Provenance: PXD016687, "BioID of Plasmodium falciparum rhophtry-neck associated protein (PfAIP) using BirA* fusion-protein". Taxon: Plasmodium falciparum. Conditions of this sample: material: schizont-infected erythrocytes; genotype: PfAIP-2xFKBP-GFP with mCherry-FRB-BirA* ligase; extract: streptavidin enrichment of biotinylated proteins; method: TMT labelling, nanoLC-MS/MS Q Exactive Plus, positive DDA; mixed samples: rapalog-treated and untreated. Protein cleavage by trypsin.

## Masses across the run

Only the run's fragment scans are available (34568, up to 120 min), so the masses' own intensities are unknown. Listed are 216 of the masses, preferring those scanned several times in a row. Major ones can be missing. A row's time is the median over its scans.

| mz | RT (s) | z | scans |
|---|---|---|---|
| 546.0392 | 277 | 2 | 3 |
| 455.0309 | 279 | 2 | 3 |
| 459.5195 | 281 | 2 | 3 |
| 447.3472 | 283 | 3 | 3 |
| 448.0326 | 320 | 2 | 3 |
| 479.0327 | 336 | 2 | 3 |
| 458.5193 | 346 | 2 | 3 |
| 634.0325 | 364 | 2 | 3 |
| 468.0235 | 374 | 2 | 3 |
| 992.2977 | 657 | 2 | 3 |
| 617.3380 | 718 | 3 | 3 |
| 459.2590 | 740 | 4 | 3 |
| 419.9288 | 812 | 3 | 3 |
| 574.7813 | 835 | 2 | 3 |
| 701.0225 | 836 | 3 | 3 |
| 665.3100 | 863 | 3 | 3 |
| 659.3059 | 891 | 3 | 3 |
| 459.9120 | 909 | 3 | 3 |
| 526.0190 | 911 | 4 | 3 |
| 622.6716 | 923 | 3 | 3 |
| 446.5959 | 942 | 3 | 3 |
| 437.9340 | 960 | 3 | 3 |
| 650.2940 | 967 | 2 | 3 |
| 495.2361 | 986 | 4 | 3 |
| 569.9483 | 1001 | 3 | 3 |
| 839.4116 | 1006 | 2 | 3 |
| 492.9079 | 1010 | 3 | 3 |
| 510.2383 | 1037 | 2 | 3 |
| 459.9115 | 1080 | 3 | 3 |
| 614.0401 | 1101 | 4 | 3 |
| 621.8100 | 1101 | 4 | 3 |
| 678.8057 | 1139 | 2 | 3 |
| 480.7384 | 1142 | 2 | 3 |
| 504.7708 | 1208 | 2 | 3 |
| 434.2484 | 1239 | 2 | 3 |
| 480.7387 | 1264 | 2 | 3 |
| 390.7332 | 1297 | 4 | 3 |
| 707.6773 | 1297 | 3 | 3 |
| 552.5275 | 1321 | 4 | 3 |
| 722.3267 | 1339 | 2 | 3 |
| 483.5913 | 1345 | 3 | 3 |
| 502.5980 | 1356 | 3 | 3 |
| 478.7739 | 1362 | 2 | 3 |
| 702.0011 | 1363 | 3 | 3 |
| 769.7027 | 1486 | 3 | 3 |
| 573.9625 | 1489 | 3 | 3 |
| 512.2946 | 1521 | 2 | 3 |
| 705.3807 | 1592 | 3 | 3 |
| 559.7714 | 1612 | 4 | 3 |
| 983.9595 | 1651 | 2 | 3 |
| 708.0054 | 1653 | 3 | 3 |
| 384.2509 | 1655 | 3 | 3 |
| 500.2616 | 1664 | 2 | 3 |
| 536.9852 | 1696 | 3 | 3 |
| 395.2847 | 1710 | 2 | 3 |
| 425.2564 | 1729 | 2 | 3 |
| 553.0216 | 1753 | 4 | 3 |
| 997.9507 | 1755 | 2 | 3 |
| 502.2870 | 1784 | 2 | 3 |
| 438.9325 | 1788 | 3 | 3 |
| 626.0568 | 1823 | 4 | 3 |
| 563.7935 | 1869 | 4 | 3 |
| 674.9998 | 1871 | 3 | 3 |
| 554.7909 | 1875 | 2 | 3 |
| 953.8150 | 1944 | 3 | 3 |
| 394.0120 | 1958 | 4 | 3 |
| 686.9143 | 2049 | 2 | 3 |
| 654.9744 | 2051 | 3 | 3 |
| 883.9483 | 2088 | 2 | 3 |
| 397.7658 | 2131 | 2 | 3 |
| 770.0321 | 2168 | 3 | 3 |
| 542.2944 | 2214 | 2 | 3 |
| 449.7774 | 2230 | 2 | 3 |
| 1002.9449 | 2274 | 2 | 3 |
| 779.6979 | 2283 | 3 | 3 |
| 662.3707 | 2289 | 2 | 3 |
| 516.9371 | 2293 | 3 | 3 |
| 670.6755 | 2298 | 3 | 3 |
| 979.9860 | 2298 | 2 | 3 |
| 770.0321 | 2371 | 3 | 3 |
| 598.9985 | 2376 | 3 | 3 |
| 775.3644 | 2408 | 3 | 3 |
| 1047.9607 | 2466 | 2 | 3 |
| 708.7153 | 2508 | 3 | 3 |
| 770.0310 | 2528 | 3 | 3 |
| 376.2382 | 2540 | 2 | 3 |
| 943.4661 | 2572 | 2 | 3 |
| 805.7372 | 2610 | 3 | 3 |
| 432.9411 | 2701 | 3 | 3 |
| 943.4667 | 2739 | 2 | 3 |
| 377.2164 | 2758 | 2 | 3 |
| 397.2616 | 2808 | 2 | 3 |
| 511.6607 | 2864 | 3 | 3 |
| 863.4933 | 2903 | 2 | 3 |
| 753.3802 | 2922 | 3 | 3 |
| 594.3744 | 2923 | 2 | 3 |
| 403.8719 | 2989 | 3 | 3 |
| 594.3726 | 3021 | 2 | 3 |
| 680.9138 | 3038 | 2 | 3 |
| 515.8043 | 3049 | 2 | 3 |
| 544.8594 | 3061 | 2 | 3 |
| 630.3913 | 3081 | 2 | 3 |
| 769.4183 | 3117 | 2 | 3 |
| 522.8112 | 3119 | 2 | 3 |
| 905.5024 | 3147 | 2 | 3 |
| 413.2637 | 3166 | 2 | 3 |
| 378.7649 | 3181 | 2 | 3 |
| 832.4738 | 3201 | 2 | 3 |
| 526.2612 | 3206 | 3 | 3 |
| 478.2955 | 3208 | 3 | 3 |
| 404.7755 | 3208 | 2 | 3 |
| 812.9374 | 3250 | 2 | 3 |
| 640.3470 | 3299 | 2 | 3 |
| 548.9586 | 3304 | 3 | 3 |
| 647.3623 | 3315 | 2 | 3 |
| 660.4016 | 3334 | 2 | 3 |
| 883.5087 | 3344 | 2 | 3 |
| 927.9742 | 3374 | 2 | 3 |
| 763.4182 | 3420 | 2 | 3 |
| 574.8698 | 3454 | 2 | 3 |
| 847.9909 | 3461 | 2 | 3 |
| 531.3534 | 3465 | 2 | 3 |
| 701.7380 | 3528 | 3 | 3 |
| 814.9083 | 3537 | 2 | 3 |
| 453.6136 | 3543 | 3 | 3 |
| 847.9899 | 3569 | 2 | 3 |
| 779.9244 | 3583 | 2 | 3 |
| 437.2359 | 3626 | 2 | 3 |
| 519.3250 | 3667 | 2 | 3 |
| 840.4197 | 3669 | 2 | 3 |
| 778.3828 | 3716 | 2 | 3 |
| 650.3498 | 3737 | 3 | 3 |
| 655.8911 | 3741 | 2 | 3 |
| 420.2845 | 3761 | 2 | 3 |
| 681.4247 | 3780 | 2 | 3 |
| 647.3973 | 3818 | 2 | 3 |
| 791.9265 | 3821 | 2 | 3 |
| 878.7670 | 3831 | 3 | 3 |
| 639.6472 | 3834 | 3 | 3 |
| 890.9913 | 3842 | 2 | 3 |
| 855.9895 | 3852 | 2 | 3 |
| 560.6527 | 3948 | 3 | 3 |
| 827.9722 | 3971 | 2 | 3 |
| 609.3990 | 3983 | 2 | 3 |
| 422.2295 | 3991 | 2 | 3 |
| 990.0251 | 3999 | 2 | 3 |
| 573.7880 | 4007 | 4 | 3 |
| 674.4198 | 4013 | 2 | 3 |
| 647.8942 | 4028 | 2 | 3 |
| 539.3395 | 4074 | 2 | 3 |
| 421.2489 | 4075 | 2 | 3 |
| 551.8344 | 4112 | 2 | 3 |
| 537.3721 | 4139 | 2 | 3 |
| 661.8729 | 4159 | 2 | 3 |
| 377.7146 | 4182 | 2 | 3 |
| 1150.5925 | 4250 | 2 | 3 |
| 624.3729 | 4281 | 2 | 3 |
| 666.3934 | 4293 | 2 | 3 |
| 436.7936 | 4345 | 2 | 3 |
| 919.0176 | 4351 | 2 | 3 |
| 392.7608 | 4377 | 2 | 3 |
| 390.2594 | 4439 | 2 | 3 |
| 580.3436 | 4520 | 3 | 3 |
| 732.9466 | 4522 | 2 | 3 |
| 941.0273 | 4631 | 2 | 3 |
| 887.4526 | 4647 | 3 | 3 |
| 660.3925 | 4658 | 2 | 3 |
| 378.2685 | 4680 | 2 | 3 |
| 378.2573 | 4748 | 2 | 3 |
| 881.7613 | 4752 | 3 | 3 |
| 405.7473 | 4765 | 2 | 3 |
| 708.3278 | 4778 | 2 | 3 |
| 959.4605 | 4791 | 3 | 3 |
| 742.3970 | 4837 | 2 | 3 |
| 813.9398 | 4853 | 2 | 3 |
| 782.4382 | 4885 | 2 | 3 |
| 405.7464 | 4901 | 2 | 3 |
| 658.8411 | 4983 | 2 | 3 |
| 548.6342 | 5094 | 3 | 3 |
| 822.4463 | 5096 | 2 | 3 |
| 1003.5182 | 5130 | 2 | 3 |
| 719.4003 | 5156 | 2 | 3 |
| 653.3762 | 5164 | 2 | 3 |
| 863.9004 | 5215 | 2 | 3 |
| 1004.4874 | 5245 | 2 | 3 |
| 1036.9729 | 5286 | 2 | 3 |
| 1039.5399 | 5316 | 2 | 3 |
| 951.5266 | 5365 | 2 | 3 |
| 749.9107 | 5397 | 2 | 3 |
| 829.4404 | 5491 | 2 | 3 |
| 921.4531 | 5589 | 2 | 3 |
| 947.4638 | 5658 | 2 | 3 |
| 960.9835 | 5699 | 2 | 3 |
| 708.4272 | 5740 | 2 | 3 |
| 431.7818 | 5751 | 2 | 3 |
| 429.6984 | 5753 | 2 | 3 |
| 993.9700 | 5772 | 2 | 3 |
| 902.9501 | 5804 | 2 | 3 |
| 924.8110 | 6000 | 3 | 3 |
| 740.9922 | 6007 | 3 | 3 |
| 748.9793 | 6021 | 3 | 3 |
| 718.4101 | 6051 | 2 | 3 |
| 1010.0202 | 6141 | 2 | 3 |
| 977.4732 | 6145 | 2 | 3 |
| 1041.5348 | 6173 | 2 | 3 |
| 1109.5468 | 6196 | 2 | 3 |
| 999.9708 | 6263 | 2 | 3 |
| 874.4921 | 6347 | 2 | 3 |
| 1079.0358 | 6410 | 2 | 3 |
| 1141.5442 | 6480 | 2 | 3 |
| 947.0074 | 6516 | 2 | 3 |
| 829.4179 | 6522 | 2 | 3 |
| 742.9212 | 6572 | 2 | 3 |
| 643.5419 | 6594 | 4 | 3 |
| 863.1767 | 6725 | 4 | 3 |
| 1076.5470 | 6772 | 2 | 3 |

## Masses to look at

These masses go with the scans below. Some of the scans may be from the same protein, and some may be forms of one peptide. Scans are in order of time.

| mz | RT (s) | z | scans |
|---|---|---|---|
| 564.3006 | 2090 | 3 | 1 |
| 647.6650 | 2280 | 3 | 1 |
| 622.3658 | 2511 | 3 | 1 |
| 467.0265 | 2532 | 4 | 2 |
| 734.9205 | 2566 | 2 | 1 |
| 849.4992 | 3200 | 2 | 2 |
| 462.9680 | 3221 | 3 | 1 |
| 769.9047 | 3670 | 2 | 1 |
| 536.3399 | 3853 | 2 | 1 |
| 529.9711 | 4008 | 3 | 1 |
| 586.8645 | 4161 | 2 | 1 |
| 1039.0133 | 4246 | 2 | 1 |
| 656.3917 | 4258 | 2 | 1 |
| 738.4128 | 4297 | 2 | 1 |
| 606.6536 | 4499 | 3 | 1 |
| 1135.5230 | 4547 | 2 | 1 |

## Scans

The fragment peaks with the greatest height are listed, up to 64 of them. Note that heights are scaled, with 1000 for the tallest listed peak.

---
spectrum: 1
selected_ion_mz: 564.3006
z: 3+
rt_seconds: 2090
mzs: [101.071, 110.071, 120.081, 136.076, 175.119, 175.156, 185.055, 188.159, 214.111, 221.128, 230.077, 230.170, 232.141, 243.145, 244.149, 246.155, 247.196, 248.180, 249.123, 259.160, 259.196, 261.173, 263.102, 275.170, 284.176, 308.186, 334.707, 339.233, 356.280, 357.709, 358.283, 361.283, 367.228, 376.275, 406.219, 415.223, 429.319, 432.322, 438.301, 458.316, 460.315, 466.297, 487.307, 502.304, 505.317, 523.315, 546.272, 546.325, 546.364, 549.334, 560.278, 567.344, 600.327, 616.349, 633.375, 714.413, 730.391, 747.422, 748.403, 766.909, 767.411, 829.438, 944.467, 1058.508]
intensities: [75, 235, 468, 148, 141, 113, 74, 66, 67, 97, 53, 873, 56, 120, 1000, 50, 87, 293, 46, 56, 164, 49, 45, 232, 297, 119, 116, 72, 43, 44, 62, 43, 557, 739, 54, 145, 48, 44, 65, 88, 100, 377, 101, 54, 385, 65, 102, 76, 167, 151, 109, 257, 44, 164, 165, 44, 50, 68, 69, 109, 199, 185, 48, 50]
Peak identities:
230.170  intact tag
376.275  y1
367.228  b1
120.081  imm F
505.317  y2
466.297  b2
284.176  b3^2
567.344  b3
110.071  imm H
275.170  b3-H2O^2
829.438  b5
633.375  y3
616.349  y3-NH3
549.334  b3-H2O
415.223  b5^2
308.186  y3-H2O^2
487.307  y2-H2O
221.128  internal TF-CO
101.071  imm Q
339.233  a1
747.422  y4
438.301  a2
406.219  b5-H2O^2
230.077  internal N[Deamidated]N
730.391  y4-NH3
1058.508  b7
944.467  b6
249.123  internal TF
263.102  internal FD
714.413  b4
357.709  b4^2
Proposed sequence: [TMT6plex]-HVTFDN[Deamidated]NQEK[TMT6plex] (probable); or [TMT6plex]-HVTFDNN[Deamidated]QEK[TMT6plex] (unlikely)
The peaks do not settle the modification site.
Source protein: Aspartic acid-rich protein (ARP, Q8I9F4)

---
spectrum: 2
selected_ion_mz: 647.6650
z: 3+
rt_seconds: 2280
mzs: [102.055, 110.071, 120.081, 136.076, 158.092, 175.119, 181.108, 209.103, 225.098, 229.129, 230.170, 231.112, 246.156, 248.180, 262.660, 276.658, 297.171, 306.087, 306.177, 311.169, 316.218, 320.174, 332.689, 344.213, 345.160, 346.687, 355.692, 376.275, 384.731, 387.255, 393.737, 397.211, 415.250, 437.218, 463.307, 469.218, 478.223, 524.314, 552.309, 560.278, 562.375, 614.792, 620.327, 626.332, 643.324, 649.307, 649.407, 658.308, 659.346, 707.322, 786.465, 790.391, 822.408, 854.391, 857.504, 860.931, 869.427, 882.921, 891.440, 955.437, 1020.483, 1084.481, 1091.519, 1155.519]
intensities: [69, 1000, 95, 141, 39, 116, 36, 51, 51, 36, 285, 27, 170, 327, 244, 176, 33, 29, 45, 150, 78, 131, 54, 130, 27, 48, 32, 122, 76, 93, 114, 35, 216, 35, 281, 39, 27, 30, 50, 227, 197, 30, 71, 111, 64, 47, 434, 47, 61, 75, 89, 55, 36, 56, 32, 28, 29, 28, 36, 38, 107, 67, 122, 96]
Peak identities:
110.071  imm H
649.407  y4
230.170  intact tag
463.307  y2
562.375  y3
344.213  b1
1091.519  b8-CH4SO
376.275  y1
393.737  y5^2
626.332  parent-CH4SO^3
1020.483  b7-CH4SO
1155.519  b8
120.081  imm F
786.465  y5
316.218  a1
384.731  y5-H2O^2
707.322  b4
102.055  imm E
1084.481  b7
643.324  b4-CH4SO
854.391  b5
790.391  y12-H2O^2
209.103  internal AH
225.098  internal HS
955.437  b6
891.440  b6-CH4SO
181.108  internal AH-CO
857.504  y6
Proposed sequence: [TMT6plex]-NM[Oxidation]SEFTEAHSVSK[TMT6plex] (confident)
Source protein: Heat shock protein 101 (PF3D7_1116800, Q8IIJ8)

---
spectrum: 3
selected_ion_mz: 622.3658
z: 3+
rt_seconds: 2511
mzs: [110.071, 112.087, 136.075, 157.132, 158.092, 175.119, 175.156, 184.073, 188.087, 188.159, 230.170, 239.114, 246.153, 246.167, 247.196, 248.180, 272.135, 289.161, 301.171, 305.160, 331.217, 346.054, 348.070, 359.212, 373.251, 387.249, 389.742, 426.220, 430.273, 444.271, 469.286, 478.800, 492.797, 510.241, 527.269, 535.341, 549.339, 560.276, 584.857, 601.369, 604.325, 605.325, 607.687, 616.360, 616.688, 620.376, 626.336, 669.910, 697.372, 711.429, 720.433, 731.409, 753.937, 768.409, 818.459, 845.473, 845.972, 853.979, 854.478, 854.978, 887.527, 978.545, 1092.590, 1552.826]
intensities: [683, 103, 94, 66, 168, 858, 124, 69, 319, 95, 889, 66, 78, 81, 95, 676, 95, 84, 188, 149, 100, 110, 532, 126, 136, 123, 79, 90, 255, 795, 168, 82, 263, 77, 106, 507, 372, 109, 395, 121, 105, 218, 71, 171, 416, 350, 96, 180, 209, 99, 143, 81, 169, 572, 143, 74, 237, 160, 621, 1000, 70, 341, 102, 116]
Peak identities:
230.170  intact tag
175.119  y1
444.271  b4^2
110.071  imm H
768.409  y7
616.688  parent-NH3^3
584.857  b7^2
549.339  b6^2
620.376  b8^2
978.545  y9
492.797  b5^2
697.372  y6
669.910  b9^2
616.360  parent-H2O^3
753.937  y12^2
158.092  y1-NH3
305.160  y5-NH3^2
720.433  b10^2
359.212  b1
387.249  b3^2
527.269  y4
112.087  imm R-NH3
1092.590  y10
331.217  a1
711.429  b10-H2O^2
626.336  y5
272.135  y2-NH3
426.220  y3
289.161  y2
510.241  y4-NH3
887.527  b4
239.114  internal TH
Proposed sequence: [TMT6plex]-EGK[TMT6plex]NPIAAVTHNR (confident)
Source protein: Aspartic acid-rich protein (ARP, Q8I9F4)

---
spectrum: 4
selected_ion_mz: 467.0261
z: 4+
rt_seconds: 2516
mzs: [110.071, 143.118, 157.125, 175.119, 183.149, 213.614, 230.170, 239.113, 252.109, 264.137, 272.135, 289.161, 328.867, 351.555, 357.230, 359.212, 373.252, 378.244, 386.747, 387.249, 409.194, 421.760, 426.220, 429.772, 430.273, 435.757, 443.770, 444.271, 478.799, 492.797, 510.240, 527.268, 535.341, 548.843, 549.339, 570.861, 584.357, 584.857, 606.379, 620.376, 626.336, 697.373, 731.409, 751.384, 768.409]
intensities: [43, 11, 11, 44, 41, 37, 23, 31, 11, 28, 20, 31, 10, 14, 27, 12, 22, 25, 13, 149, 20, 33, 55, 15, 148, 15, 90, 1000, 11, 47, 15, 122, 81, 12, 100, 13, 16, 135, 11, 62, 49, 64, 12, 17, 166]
The same neutral mass as scan 3, in a different charge state and at about the same time. Recurring here: scan 3's b8^2, y1, y2, y3, y4, y5, y6 and y7.
Peak identities:
444.271  b4^2
768.409  y7
387.249  b3^2
584.857  b7^2
527.268  y4
549.339  b6^2
697.373  y6
620.376  b8^2
426.220  y3
626.336  y5
492.797  b5^2
175.119  y1
110.071  imm H
213.614  y3^2
289.161  y2
239.113  internal TH
264.137  y4^2
378.244  b3-H2O^2
230.170  intact tag
409.194  y3-NH3
272.135  y2-NH3
751.384  y7-NH3
435.757  b4-NH3^2
510.240  y4-NH3
359.212  b1
252.109  internal HN
Proposed sequence: [TMT6plex]-EGK[TMT6plex]NPIAAVTHNR (confident)
Source protein: Aspartic acid-rich protein (ARP, Q8I9F4)

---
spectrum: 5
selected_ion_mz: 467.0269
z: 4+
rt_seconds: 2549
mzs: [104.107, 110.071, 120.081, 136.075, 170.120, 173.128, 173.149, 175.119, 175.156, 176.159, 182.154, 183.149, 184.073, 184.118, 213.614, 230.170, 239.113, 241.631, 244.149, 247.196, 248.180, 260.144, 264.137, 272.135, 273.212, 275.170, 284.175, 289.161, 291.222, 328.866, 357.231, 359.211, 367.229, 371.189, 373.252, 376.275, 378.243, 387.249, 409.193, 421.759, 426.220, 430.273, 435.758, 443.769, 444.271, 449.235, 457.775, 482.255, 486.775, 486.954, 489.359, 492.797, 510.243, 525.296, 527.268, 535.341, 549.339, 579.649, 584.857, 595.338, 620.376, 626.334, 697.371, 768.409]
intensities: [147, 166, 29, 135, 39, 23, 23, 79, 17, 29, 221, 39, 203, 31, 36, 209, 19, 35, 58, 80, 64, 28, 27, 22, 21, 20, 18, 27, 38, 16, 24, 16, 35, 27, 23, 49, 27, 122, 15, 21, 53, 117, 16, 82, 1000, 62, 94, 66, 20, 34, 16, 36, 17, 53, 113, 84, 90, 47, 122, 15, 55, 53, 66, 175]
Same neutral mass as scan 3, at another charge. Recurring here: scan 3's b8^2, y1, y2, y3, y4, y5, y6 and y7.
Peak identities:
444.271  b4^2
230.170  intact tag
768.409  y7
110.071  imm H
387.249  b3^2
584.857  b7^2
527.268  y4
549.339  b6^2
175.119  y1
697.371  y6
620.376  b8^2
626.334  y5
426.220  y3
213.614  y3^2
492.797  b5^2
289.161  y2
264.137  y4^2
378.243  b3-H2O^2
272.135  y2-NH3
239.113  internal TH
510.243  y4-NH3
435.758  b4-NH3^2
359.211  b1
409.193  y3-NH3
Proposed sequence: [TMT6plex]-EGK[TMT6plex]NPIAAVTHNR (confident)
Source protein: Aspartic acid-rich protein (ARP, Q8I9F4)

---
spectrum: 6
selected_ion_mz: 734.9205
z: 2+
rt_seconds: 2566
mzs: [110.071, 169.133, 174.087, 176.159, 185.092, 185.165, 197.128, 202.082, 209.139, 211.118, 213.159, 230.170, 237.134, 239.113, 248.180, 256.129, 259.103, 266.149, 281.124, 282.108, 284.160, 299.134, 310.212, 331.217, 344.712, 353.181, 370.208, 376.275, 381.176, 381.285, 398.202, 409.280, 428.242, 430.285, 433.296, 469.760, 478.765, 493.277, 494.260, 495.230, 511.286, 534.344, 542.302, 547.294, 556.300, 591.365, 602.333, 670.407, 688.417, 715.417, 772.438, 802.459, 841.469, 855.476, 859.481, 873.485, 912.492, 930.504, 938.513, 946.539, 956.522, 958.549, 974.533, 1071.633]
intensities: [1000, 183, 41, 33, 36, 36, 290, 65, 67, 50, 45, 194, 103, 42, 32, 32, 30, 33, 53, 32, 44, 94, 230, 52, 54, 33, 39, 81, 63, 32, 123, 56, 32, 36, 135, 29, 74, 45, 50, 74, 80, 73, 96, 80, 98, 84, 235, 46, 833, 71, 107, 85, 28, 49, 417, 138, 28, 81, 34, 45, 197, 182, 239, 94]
Peak identities:
688.417  y5
859.481  y7
310.212  internal PVL
230.170  intact tag
958.549  y8
433.296  y2
398.202  b4
299.134  b3
1071.633  y9
802.459  y6
591.365  y4
376.275  y1
511.286  b5
534.344  y3
202.082  b2
381.176  b4-NH3
409.280  internal PVLV
281.124  b3-H2O
494.260  b5-NH3
670.407  y5-H2O
493.277  b5-H2O
284.160  internal SPV
174.087  a2
370.208  a4
266.149  internal SPV-H2O
256.129  internal PGT
282.108  b3-NH3
841.469  y7-H2O
Proposed sequence: NSPVLVGNPGTGK[TMT6plex] (confident)
Source protein: Heat shock protein 101 (PF3D7_1116800, Q8IIJ8)

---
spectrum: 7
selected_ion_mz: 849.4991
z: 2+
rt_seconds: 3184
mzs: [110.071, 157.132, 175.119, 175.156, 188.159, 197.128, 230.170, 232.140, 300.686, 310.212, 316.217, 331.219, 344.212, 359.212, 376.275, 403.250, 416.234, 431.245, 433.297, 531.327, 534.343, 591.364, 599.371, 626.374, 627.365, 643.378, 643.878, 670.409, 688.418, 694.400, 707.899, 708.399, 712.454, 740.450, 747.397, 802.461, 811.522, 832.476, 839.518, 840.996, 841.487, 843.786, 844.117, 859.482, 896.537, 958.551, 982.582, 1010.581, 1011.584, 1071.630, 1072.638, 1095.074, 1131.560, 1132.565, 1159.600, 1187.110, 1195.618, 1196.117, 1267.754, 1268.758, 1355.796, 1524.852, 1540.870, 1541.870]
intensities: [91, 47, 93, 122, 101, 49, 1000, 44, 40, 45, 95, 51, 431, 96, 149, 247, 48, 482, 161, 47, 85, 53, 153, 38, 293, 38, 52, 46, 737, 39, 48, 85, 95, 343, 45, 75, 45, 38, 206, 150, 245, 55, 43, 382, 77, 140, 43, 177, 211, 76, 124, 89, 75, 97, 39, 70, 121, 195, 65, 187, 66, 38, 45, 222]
Relative to scan 6, this peptide measures about 229.16 Da heavier. Recurring here: scan 6's y2, y3, y4, y5, y6, y7, y8 and y9. Moved by the same mass: that scan's b2 to 431.245, b4 to 627.365, b5 to 740.450.
Peak identities:
230.170  intact tag
688.418  y5
431.245  b2
344.212  b1
859.482  y7
740.450  b5
627.365  b4
403.250  a2
1011.584  b8+i
839.518  b6
1010.581  b8
433.297  y2
599.371  a4
376.275  y1
958.551  y8
316.217  a1
712.454  a5
534.343  y3
896.537  b7
1071.630  y9
802.461  y6
1267.754  y11
591.364  y4
197.128  internal PV
670.409  y5-H2O
310.212  internal PVL
811.522  a6
982.582  a8
Proposed sequence: [TMT6plex]-NSPVLVGNPGTGK[TMT6plex] (confident)
Source protein: Heat shock protein 101 (PF3D7_1116800, Q8IIJ8)

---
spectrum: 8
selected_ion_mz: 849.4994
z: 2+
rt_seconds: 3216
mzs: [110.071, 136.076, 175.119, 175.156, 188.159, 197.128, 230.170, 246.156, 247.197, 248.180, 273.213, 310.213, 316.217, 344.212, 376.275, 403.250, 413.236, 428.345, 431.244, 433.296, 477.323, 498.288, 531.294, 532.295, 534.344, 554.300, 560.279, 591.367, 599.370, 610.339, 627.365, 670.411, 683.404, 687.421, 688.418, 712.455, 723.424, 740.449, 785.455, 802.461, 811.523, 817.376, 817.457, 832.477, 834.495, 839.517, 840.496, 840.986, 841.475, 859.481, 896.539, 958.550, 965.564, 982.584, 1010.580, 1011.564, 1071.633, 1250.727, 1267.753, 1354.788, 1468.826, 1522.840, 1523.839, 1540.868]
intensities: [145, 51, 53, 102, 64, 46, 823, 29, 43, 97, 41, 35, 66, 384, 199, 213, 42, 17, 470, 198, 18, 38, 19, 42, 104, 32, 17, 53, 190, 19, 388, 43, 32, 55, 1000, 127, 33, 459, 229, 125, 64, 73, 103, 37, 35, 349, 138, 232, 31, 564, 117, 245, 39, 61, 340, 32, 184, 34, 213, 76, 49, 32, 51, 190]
The same precursor as scan 7. The peaks in common include scan 7's y3, y4, y5, y6, y7, y8, y9 and y11.
Peak identities:
688.418  y5
230.170  intact tag
859.481  y7
431.244  b2
740.449  b5
627.365  b4
344.212  b1
839.517  b6
1010.580  b8
958.550  y8
840.986  parent-NH3^2
403.250  a2
1267.753  y11
376.275  y1
433.296  y2
599.370  a4
1071.633  y9
840.496  parent-H2O^2
712.455  a5
802.461  y6
896.539  b7
534.344  y3
1354.788  y12
316.217  a1
811.523  a6
982.584  a8
591.367  y4
197.128  internal PV
670.411  y5-H2O
413.236  b2-H2O
310.213  internal PVL
1250.727  y11-NH3
723.424  b5-NH3
841.475  y7-H2O
610.339  b4-NH3
Proposed sequence: [TMT6plex]-NSPVLVGNPGTGK[TMT6plex] (confident)
Source protein: Heat shock protein 101 (PF3D7_1116800, Q8IIJ8)

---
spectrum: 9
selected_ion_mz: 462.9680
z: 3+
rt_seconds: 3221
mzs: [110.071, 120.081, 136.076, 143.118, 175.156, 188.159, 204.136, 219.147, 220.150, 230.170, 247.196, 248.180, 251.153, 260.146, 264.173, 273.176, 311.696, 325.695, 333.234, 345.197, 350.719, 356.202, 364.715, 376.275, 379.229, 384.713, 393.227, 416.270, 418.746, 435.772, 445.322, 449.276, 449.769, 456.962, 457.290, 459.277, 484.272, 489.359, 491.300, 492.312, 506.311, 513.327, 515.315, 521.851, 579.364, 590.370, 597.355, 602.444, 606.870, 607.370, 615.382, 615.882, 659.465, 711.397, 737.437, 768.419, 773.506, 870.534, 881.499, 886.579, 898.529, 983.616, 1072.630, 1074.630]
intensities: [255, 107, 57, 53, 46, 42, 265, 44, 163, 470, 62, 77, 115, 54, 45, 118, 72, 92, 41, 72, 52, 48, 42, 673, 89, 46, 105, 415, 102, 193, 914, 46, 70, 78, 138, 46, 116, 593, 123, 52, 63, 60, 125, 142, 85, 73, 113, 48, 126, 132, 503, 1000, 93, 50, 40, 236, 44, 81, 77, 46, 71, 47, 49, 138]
Peak identities:
376.275  y1
489.359  y2
230.170  intact tag
768.419  b5-NH3
521.851  y7^2
457.290  parent-NH3^3
484.272  b2-NH3
251.153  b2^2
597.355  b3-NH3
393.227  b5^2
659.465  y4
870.534  a6
456.962  parent-H2O^3
881.499  b6-NH3
345.197  b1
898.529  b6
449.769  b6^2
506.311  b7^2
711.397  b4-NH3
602.444  y3
356.202  b4-NH3^2
384.713  b5-NH3^2
773.506  y5
364.715  b4^2
Proposed sequence: [TMT6plex]-DRLNGIIK[TMT6plex] (confident)
Source protein: 26S proteasome regulatory subunit p55, putative (PF3D7_1017900, Q8IJM0)

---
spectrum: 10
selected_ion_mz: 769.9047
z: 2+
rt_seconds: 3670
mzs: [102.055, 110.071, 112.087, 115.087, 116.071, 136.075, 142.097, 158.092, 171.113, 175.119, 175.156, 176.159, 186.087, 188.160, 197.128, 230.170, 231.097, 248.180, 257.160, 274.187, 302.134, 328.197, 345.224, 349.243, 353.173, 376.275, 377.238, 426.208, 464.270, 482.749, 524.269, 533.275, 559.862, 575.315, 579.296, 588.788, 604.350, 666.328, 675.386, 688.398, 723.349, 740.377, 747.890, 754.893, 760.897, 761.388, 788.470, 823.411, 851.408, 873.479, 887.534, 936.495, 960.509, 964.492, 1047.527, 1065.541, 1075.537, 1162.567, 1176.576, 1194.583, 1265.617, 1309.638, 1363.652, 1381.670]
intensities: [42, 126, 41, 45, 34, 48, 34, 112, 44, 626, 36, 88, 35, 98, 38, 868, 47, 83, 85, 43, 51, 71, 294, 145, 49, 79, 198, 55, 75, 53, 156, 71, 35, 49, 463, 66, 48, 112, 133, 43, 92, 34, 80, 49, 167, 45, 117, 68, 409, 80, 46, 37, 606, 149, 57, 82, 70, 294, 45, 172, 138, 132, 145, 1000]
Peak identities:
230.170  intact tag
175.119  y1
960.509  y9
579.296  b3
851.408  b6
345.224  y3
1162.567  y11
377.238  b1
1194.583  b9
760.897  parent-H2O^2
964.492  b7
349.243  a1
1265.617  b10
158.092  y1-NH3
666.328  b4
723.349  b5
257.160  y2-NH3
1065.541  b8
873.479  y8
464.270  b2
328.197  y3-NH3
1075.537  y10
823.411  a6
1047.527  b8-H2O
302.134  internal TEA
575.315  y5
231.097  internal TE
1176.576  b9-H2O
761.388  parent-NH3^2
171.113  internal AV
274.187  y2
688.398  y6
102.055  imm E
112.087  imm R-NH3
936.495  a7
186.087  internal GQ
Proposed sequence: [TMT6plex]-FSDSGQLTEAVR (confident)
Source protein: Heat shock protein 101 (PF3D7_1116800, Q8IIJ8)

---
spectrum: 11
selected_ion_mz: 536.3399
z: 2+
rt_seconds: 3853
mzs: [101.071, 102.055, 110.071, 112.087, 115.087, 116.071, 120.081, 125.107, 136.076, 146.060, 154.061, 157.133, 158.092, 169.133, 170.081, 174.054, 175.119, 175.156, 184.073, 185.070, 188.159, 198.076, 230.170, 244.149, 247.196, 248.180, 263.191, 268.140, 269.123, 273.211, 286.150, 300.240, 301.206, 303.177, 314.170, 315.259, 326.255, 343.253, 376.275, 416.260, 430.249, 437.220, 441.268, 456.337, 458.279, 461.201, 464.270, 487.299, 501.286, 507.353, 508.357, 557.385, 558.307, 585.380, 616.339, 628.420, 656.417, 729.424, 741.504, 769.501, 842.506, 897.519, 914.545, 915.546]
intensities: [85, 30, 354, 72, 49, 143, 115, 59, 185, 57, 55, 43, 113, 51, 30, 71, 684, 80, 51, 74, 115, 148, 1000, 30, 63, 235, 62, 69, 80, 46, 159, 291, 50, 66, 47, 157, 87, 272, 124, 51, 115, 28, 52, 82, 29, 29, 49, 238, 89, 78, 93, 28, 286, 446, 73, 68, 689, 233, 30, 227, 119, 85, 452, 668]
Peak identities:
230.170  intact tag
656.417  b4
175.119  y1
585.380  b3
343.253  b1
487.299  y4
729.424  y6
769.501  b5
286.150  y2-NH3
315.259  a1
158.092  y1-NH3
101.071  imm Q
456.337  b2
616.339  y5
112.087  imm R-NH3
628.420  a4
303.177  y2
416.260  y3
314.170  internal IEA
741.504  a5
102.055  imm E
557.385  a3
Proposed sequence: [TMT6plex]-LIEAIQR (confident)
Source protein: 60S ribosomal protein L19 (PF3D7_0614500, C6KSY6)

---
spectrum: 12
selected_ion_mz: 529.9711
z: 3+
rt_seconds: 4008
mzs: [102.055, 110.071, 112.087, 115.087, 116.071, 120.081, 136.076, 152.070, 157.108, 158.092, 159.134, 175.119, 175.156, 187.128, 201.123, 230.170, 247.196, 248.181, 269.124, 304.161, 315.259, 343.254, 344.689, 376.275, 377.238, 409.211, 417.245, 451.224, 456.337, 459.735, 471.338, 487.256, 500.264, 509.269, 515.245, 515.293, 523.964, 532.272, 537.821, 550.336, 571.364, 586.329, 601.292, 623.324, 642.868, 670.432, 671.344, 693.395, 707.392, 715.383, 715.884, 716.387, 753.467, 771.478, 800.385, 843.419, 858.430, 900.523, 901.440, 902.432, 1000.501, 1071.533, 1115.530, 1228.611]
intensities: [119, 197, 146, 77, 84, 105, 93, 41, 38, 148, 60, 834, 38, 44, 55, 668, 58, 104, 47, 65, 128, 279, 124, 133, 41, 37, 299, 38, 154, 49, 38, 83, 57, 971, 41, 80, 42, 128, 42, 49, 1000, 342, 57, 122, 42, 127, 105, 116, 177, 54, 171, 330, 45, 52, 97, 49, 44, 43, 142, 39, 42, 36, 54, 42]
Peak identities:
571.364  b3
509.269  y8^2
175.119  y1
230.170  intact tag
586.329  b8^2
417.245  y3
343.254  b1
707.392  b10^2
456.337  b2
158.092  y1-NH3
112.087  imm R-NH3
901.440  y7-NH3
315.259  a1
532.272  y4
670.432  b4
344.689  y5^2
623.324  y10^2
102.055  imm E
671.344  y5-NH3
800.385  y6-NH3
304.161  y2
500.264  y8-H2O^2
201.123  internal VT
1115.530  y9-NH3
771.478  b5
459.735  y7^2
753.467  b5-H2O
900.523  b6
642.868  b9^2
523.964  parent-H2O^3
1228.611  y10-NH3
1000.501  y8-NH3
515.245  y4-NH3
451.224  y7-NH3^2
157.108  y1-H2O
409.211  y6^2
Proposed sequence: [TMT6plex]-IIDVTERDIER (confident)
Source protein: Heat shock protein 101 (PF3D7_1116800, Q8IIJ8)

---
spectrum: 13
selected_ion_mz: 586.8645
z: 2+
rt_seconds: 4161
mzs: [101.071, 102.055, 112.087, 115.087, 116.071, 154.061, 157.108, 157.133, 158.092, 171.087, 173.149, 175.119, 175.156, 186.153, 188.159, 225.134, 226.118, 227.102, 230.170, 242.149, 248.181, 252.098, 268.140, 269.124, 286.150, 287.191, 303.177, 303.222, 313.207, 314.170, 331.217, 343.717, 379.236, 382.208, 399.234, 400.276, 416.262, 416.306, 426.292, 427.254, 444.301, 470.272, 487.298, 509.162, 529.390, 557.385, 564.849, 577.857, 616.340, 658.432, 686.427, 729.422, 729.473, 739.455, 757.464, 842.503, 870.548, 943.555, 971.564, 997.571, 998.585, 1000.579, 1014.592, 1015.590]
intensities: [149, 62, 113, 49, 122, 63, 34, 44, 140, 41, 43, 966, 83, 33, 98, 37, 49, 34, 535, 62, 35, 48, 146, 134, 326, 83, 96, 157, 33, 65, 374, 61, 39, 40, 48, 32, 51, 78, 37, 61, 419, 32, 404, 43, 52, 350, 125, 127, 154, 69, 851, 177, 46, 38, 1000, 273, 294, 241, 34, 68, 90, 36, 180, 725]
Against scan 11, the neutral mass is about 101.05 Da heavier. Shared peaks include scan 11's y1, y2, y3, y4, y5 and y6. Moved by the same mass: scan 11's b1 to 444.301 (b2 here), b2 to 557.385 (b3 here), b3 to 686.427 (b4 here), b4 to 757.464 (b5 here), b5 to 870.548 (b6 here).
Peak identities:
757.464  b5
175.119  y1
686.427  b4
230.170  intact tag
444.301  b2
487.298  y4
331.217  b1
557.385  b3
286.150  y2-NH3
870.548  b6
842.503  y7
729.422  y6
303.222  a1
616.340  y5
101.071  imm Q
158.092  y1-NH3
577.857  parent-H2O^2
112.087  imm R-NH3
303.177  y2
416.306  a2
658.432  a4
314.170  internal IEA
242.149  internal IQ
102.055  imm E
427.254  internal LIEA
529.390  a3
416.262  y3
399.234  y3-NH3
729.473  a5
739.455  b5-H2O
426.292  b2-H2O
157.108  y1-H2O
470.272  y4-NH3
Proposed sequence: [TMT6plex]-TLIEAIQR (confident)
Source protein: 60S ribosomal protein L19 (PF3D7_0614500, C6KSY6)

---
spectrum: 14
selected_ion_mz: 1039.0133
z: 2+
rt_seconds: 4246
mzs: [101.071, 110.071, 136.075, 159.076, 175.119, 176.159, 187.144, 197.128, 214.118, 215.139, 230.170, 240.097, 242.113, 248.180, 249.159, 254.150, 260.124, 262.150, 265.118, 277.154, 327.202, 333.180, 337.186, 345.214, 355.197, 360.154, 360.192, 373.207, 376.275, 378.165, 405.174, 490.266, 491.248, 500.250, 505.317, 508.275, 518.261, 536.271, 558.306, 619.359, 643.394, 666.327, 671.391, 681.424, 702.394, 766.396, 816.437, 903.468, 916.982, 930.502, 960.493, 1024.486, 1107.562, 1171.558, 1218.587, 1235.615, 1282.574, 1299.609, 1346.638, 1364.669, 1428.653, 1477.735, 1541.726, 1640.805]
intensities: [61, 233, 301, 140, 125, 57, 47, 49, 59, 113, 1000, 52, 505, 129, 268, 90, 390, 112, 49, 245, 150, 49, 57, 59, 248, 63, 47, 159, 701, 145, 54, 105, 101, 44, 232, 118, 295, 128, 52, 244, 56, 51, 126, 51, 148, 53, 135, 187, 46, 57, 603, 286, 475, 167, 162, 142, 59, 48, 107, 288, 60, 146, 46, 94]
Peak identities:
230.170  intact tag
376.275  y1
960.493  y7-CH4SO
242.113  b3-H2O
1107.562  y8-CH4SO
260.124  b3
136.075  imm Y
518.261  b5-H2O
1364.669  y10-CH4SO
1024.486  y7
355.197  b4-H2O
619.359  y3
505.317  y2
903.468  y6-CH4SO
1171.558  y8
373.207  b4
702.394  y4-CH4SO
1477.735  y11-CH4SO
1235.615  y9-CH4SO
159.076  b2
816.437  y5-CH4SO
536.271  b5
508.275  a5
1640.805  y12-CH4SO
101.071  imm Q
1428.653  y10
345.214  a4
405.174  internal EQF
766.396  y4
1299.609  y9
Proposed sequence: TGTLYIEQFGSNM[Oxidation]NEK[TMT6plex] (confident)
Source protein: Heat shock protein 101 (PF3D7_1116800, Q8IIJ8)

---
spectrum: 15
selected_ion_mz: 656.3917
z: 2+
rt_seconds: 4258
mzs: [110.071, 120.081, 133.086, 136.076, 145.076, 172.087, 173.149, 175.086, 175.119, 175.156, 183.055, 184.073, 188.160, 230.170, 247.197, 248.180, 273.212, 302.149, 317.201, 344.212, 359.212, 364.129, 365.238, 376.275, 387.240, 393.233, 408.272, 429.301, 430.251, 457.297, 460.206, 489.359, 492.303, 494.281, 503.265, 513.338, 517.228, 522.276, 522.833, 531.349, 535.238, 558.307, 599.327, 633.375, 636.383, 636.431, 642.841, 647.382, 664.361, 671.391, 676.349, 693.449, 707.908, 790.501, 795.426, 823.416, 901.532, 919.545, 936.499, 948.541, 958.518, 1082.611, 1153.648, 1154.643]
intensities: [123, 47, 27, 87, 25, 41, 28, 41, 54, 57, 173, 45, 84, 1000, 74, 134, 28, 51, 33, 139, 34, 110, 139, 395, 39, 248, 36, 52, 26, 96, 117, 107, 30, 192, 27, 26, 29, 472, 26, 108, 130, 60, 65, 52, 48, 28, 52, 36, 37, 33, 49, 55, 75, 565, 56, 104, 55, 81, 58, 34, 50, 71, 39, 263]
Peak identities:
230.170  intact tag
790.501  y5
522.276  b2
376.275  y1
393.233  b1
494.281  a2
365.238  a1
489.359  y2
823.416  b5
136.076  imm Y
919.545  y6
936.499  b6
795.426  a5
901.532  y6-H2O
693.449  y4
302.149  internal PGF
676.349  b4
120.081  imm F
387.240  y5-NH3^2
647.382  parent-H2O^2
636.431  y3
Proposed sequence: [TMT6plex]-YEPGFIK[TMT6plex] (confident)
Source protein: Voltage-dependent anion-selective channel protein, putative (PF3D7_1432100, Q8ILE3)

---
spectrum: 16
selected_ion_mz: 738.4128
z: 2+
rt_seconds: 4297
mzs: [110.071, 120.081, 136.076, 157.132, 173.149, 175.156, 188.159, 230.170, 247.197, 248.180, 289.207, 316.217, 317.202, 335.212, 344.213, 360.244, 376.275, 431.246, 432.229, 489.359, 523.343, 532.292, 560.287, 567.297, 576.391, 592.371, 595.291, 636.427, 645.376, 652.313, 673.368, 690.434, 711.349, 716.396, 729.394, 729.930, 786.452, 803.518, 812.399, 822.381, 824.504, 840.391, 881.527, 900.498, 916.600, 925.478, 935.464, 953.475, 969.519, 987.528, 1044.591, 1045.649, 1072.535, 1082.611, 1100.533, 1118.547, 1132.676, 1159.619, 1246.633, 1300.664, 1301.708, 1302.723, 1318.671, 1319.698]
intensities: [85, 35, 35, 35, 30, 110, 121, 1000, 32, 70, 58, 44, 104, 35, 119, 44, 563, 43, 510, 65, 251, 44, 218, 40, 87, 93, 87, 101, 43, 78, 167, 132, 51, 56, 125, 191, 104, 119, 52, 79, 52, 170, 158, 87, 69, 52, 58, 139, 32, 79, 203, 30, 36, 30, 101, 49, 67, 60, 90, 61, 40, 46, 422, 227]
Peak identities:
230.170  intact tag
376.275  y1
432.229  b2
523.343  y2
1044.591  y7
840.391  b6
881.527  y6
953.475  b7
317.202  b1
636.427  y3
595.291  b3
822.381  b6-H2O
652.313  b4
1159.619  y8
289.207  a1
935.464  b7-H2O
812.399  a6
824.504  y5
925.478  a7
567.297  a3
120.081  imm F
136.076  imm Y
Proposed sequence: [TMT6plex]-SDYGSTLFK[TMT6plex] (confident)
Source protein: Heat shock protein 101 (PF3D7_1116800, Q8IIJ8)

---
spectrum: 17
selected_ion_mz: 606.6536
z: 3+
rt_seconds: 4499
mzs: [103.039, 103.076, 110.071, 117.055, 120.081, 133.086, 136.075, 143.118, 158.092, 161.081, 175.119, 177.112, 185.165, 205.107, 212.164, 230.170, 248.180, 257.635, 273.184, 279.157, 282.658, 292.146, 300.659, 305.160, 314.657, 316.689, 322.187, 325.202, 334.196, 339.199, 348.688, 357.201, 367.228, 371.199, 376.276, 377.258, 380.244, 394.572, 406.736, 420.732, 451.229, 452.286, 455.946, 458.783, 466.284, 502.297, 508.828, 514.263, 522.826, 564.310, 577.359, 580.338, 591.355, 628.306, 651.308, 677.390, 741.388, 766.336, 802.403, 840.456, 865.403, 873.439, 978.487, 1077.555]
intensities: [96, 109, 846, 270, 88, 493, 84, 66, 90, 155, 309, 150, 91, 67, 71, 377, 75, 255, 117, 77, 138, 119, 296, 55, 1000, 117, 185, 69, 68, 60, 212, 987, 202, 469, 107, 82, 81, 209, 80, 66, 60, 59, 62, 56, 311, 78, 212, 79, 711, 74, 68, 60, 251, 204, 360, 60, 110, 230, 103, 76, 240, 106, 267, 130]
Peak identities:
314.657  b3^2
110.071  imm H
371.199  b4^2
230.170  intact tag
651.308  y5
175.119  y1
978.487  y8
257.635  b2^2
865.403  y7
766.336  y6
628.306  b3
367.228  b1
322.187  y2
1077.555  y9
741.388  b4
158.092  y1-NH3
120.081  imm F
514.263  b2
840.456  b5
564.310  b3-CH4SO
420.732  b5^2
451.229  y3
677.390  b4-CH4SO
305.160  y2-NH3
Proposed sequence: [TMT6plex]-HM[Oxidation]NIVLVDAEEFR (confident)
Source protein: Sm protein B (PF3D7_1414800, Q8ILU8)

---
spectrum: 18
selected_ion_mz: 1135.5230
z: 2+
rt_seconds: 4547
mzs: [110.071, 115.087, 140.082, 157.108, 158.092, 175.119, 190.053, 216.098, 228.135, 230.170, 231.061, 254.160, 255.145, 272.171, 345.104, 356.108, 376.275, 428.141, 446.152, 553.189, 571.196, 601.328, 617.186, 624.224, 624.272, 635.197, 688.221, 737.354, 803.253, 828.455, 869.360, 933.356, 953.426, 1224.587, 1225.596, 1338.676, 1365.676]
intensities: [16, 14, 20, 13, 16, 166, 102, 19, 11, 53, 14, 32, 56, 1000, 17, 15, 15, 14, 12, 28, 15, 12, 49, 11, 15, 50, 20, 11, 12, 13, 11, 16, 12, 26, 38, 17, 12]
Peak identities:
272.171  y2
175.119  y1
190.053  b1
255.145  y2-NH3
635.197  b5
617.186  b5-H2O
1225.596  y11+i
254.160  y2-H2O
1224.587  y11
688.221  b6-H2O
216.098  internal NT
345.104  internal DDN
158.092  y1-NH3
933.356  b8
110.071  imm H
356.108  b3-CH4SO
571.196  b5-CH4SO
231.061  internal DD
828.455  y7
157.108  y1-H2O
446.152  internal DDNT
803.253  b7-NH3
601.328  y5
869.360  b8-CH4SO
228.135  internal NI
Proposed sequence: [Acetyl]-M[Oxidation]DDNTANIIGSHDNILTDPR (probable)
Source protein: 26S proteasome regulatory subunit p55, putative (PF3D7_1017900, Q8IJM0)

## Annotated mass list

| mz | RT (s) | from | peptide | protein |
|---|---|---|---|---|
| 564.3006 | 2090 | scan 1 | [TMT6plex]-HVTFDN[Deamidated]NQEK[TMT6plex] (site uncertain) | ARP |
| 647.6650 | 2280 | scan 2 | [TMT6plex]-NM[Oxidation]SEFTEAHSVSK[TMT6plex] | Heat shock protein 101 (Q8IIJ8) |
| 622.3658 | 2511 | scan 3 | [TMT6plex]-EGK[TMT6plex]NPIAAVTHNR | ARP |
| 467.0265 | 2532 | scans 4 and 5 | [TMT6plex]-EGK[TMT6plex]NPIAAVTHNR | ARP |
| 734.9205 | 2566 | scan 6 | NSPVLVGNPGTGK[TMT6plex] | Heat shock protein 101 (Q8IIJ8) |
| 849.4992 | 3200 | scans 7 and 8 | [TMT6plex]-NSPVLVGNPGTGK[TMT6plex] | Heat shock protein 101 (Q8IIJ8) |
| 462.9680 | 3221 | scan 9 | [TMT6plex]-DRLNGIIK[TMT6plex] | 26S proteasome regulatory subunit p55, putative (Q8IJM0) |
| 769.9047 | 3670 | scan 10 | [TMT6plex]-FSDSGQLTEAVR | Heat shock protein 101 (Q8IIJ8) |
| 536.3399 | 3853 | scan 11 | [TMT6plex]-LIEAIQR | 60S ribosomal protein L19 (C6KSY6) |
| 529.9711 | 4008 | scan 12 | [TMT6plex]-IIDVTERDIER | Heat shock protein 101 (Q8IIJ8) |
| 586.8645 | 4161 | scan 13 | [TMT6plex]-TLIEAIQR | 60S ribosomal protein L19 (C6KSY6) |
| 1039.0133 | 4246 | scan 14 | TGTLYIEQFGSNM[Oxidation]NEK[TMT6plex] | Heat shock protein 101 (Q8IIJ8) |
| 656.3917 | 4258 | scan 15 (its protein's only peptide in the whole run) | [TMT6plex]-YEPGFIK[TMT6plex] | Voltage-dependent anion-selective channel protein, putative (Q8ILE3) (rests on one peptide) |
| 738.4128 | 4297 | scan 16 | [TMT6plex]-SDYGSTLFK[TMT6plex] | Heat shock protein 101 (Q8IIJ8) |
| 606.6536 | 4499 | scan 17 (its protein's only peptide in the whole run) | [TMT6plex]-HM[Oxidation]NIVLVDAEEFR | Sm protein B (Q8ILU8) (rests on one peptide) |
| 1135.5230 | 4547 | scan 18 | [Acetyl]-M[Oxidation]DDNTANIIGSHDNILTDPR | 26S proteasome regulatory subunit p55, putative (Q8IJM0) |

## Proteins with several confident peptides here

- Scans 1, 3, 4 and 5: 2 peptides of Aspartic acid-rich protein (ARP, Q8I9F4). These scans cover residues 141-150 and 161-173 of its 269 residues.
- Scans 2, 6, 7, 8, 10, 12, 14 and 16: 6 peptides of Heat shock protein 101 (PF3D7_1116800, Q8IIJ8). These scans cover residues 72-80, 185-200, 229-241, 440-450, 666-678 and 689-700 of its 906 residues.
- Scans 9 and 18: 2 peptides of 26S proteasome regulatory subunit p55, putative (PF3D7_1017900, Q8IJM0). These scans cover residues 1-20 and 405-412 of its 467 residues.
- Scans 11 and 13: 2 peptides of 60S ribosomal protein L19 (PF3D7_0614500, C6KSY6). These scans cover residues 136-143 of its 182 residues.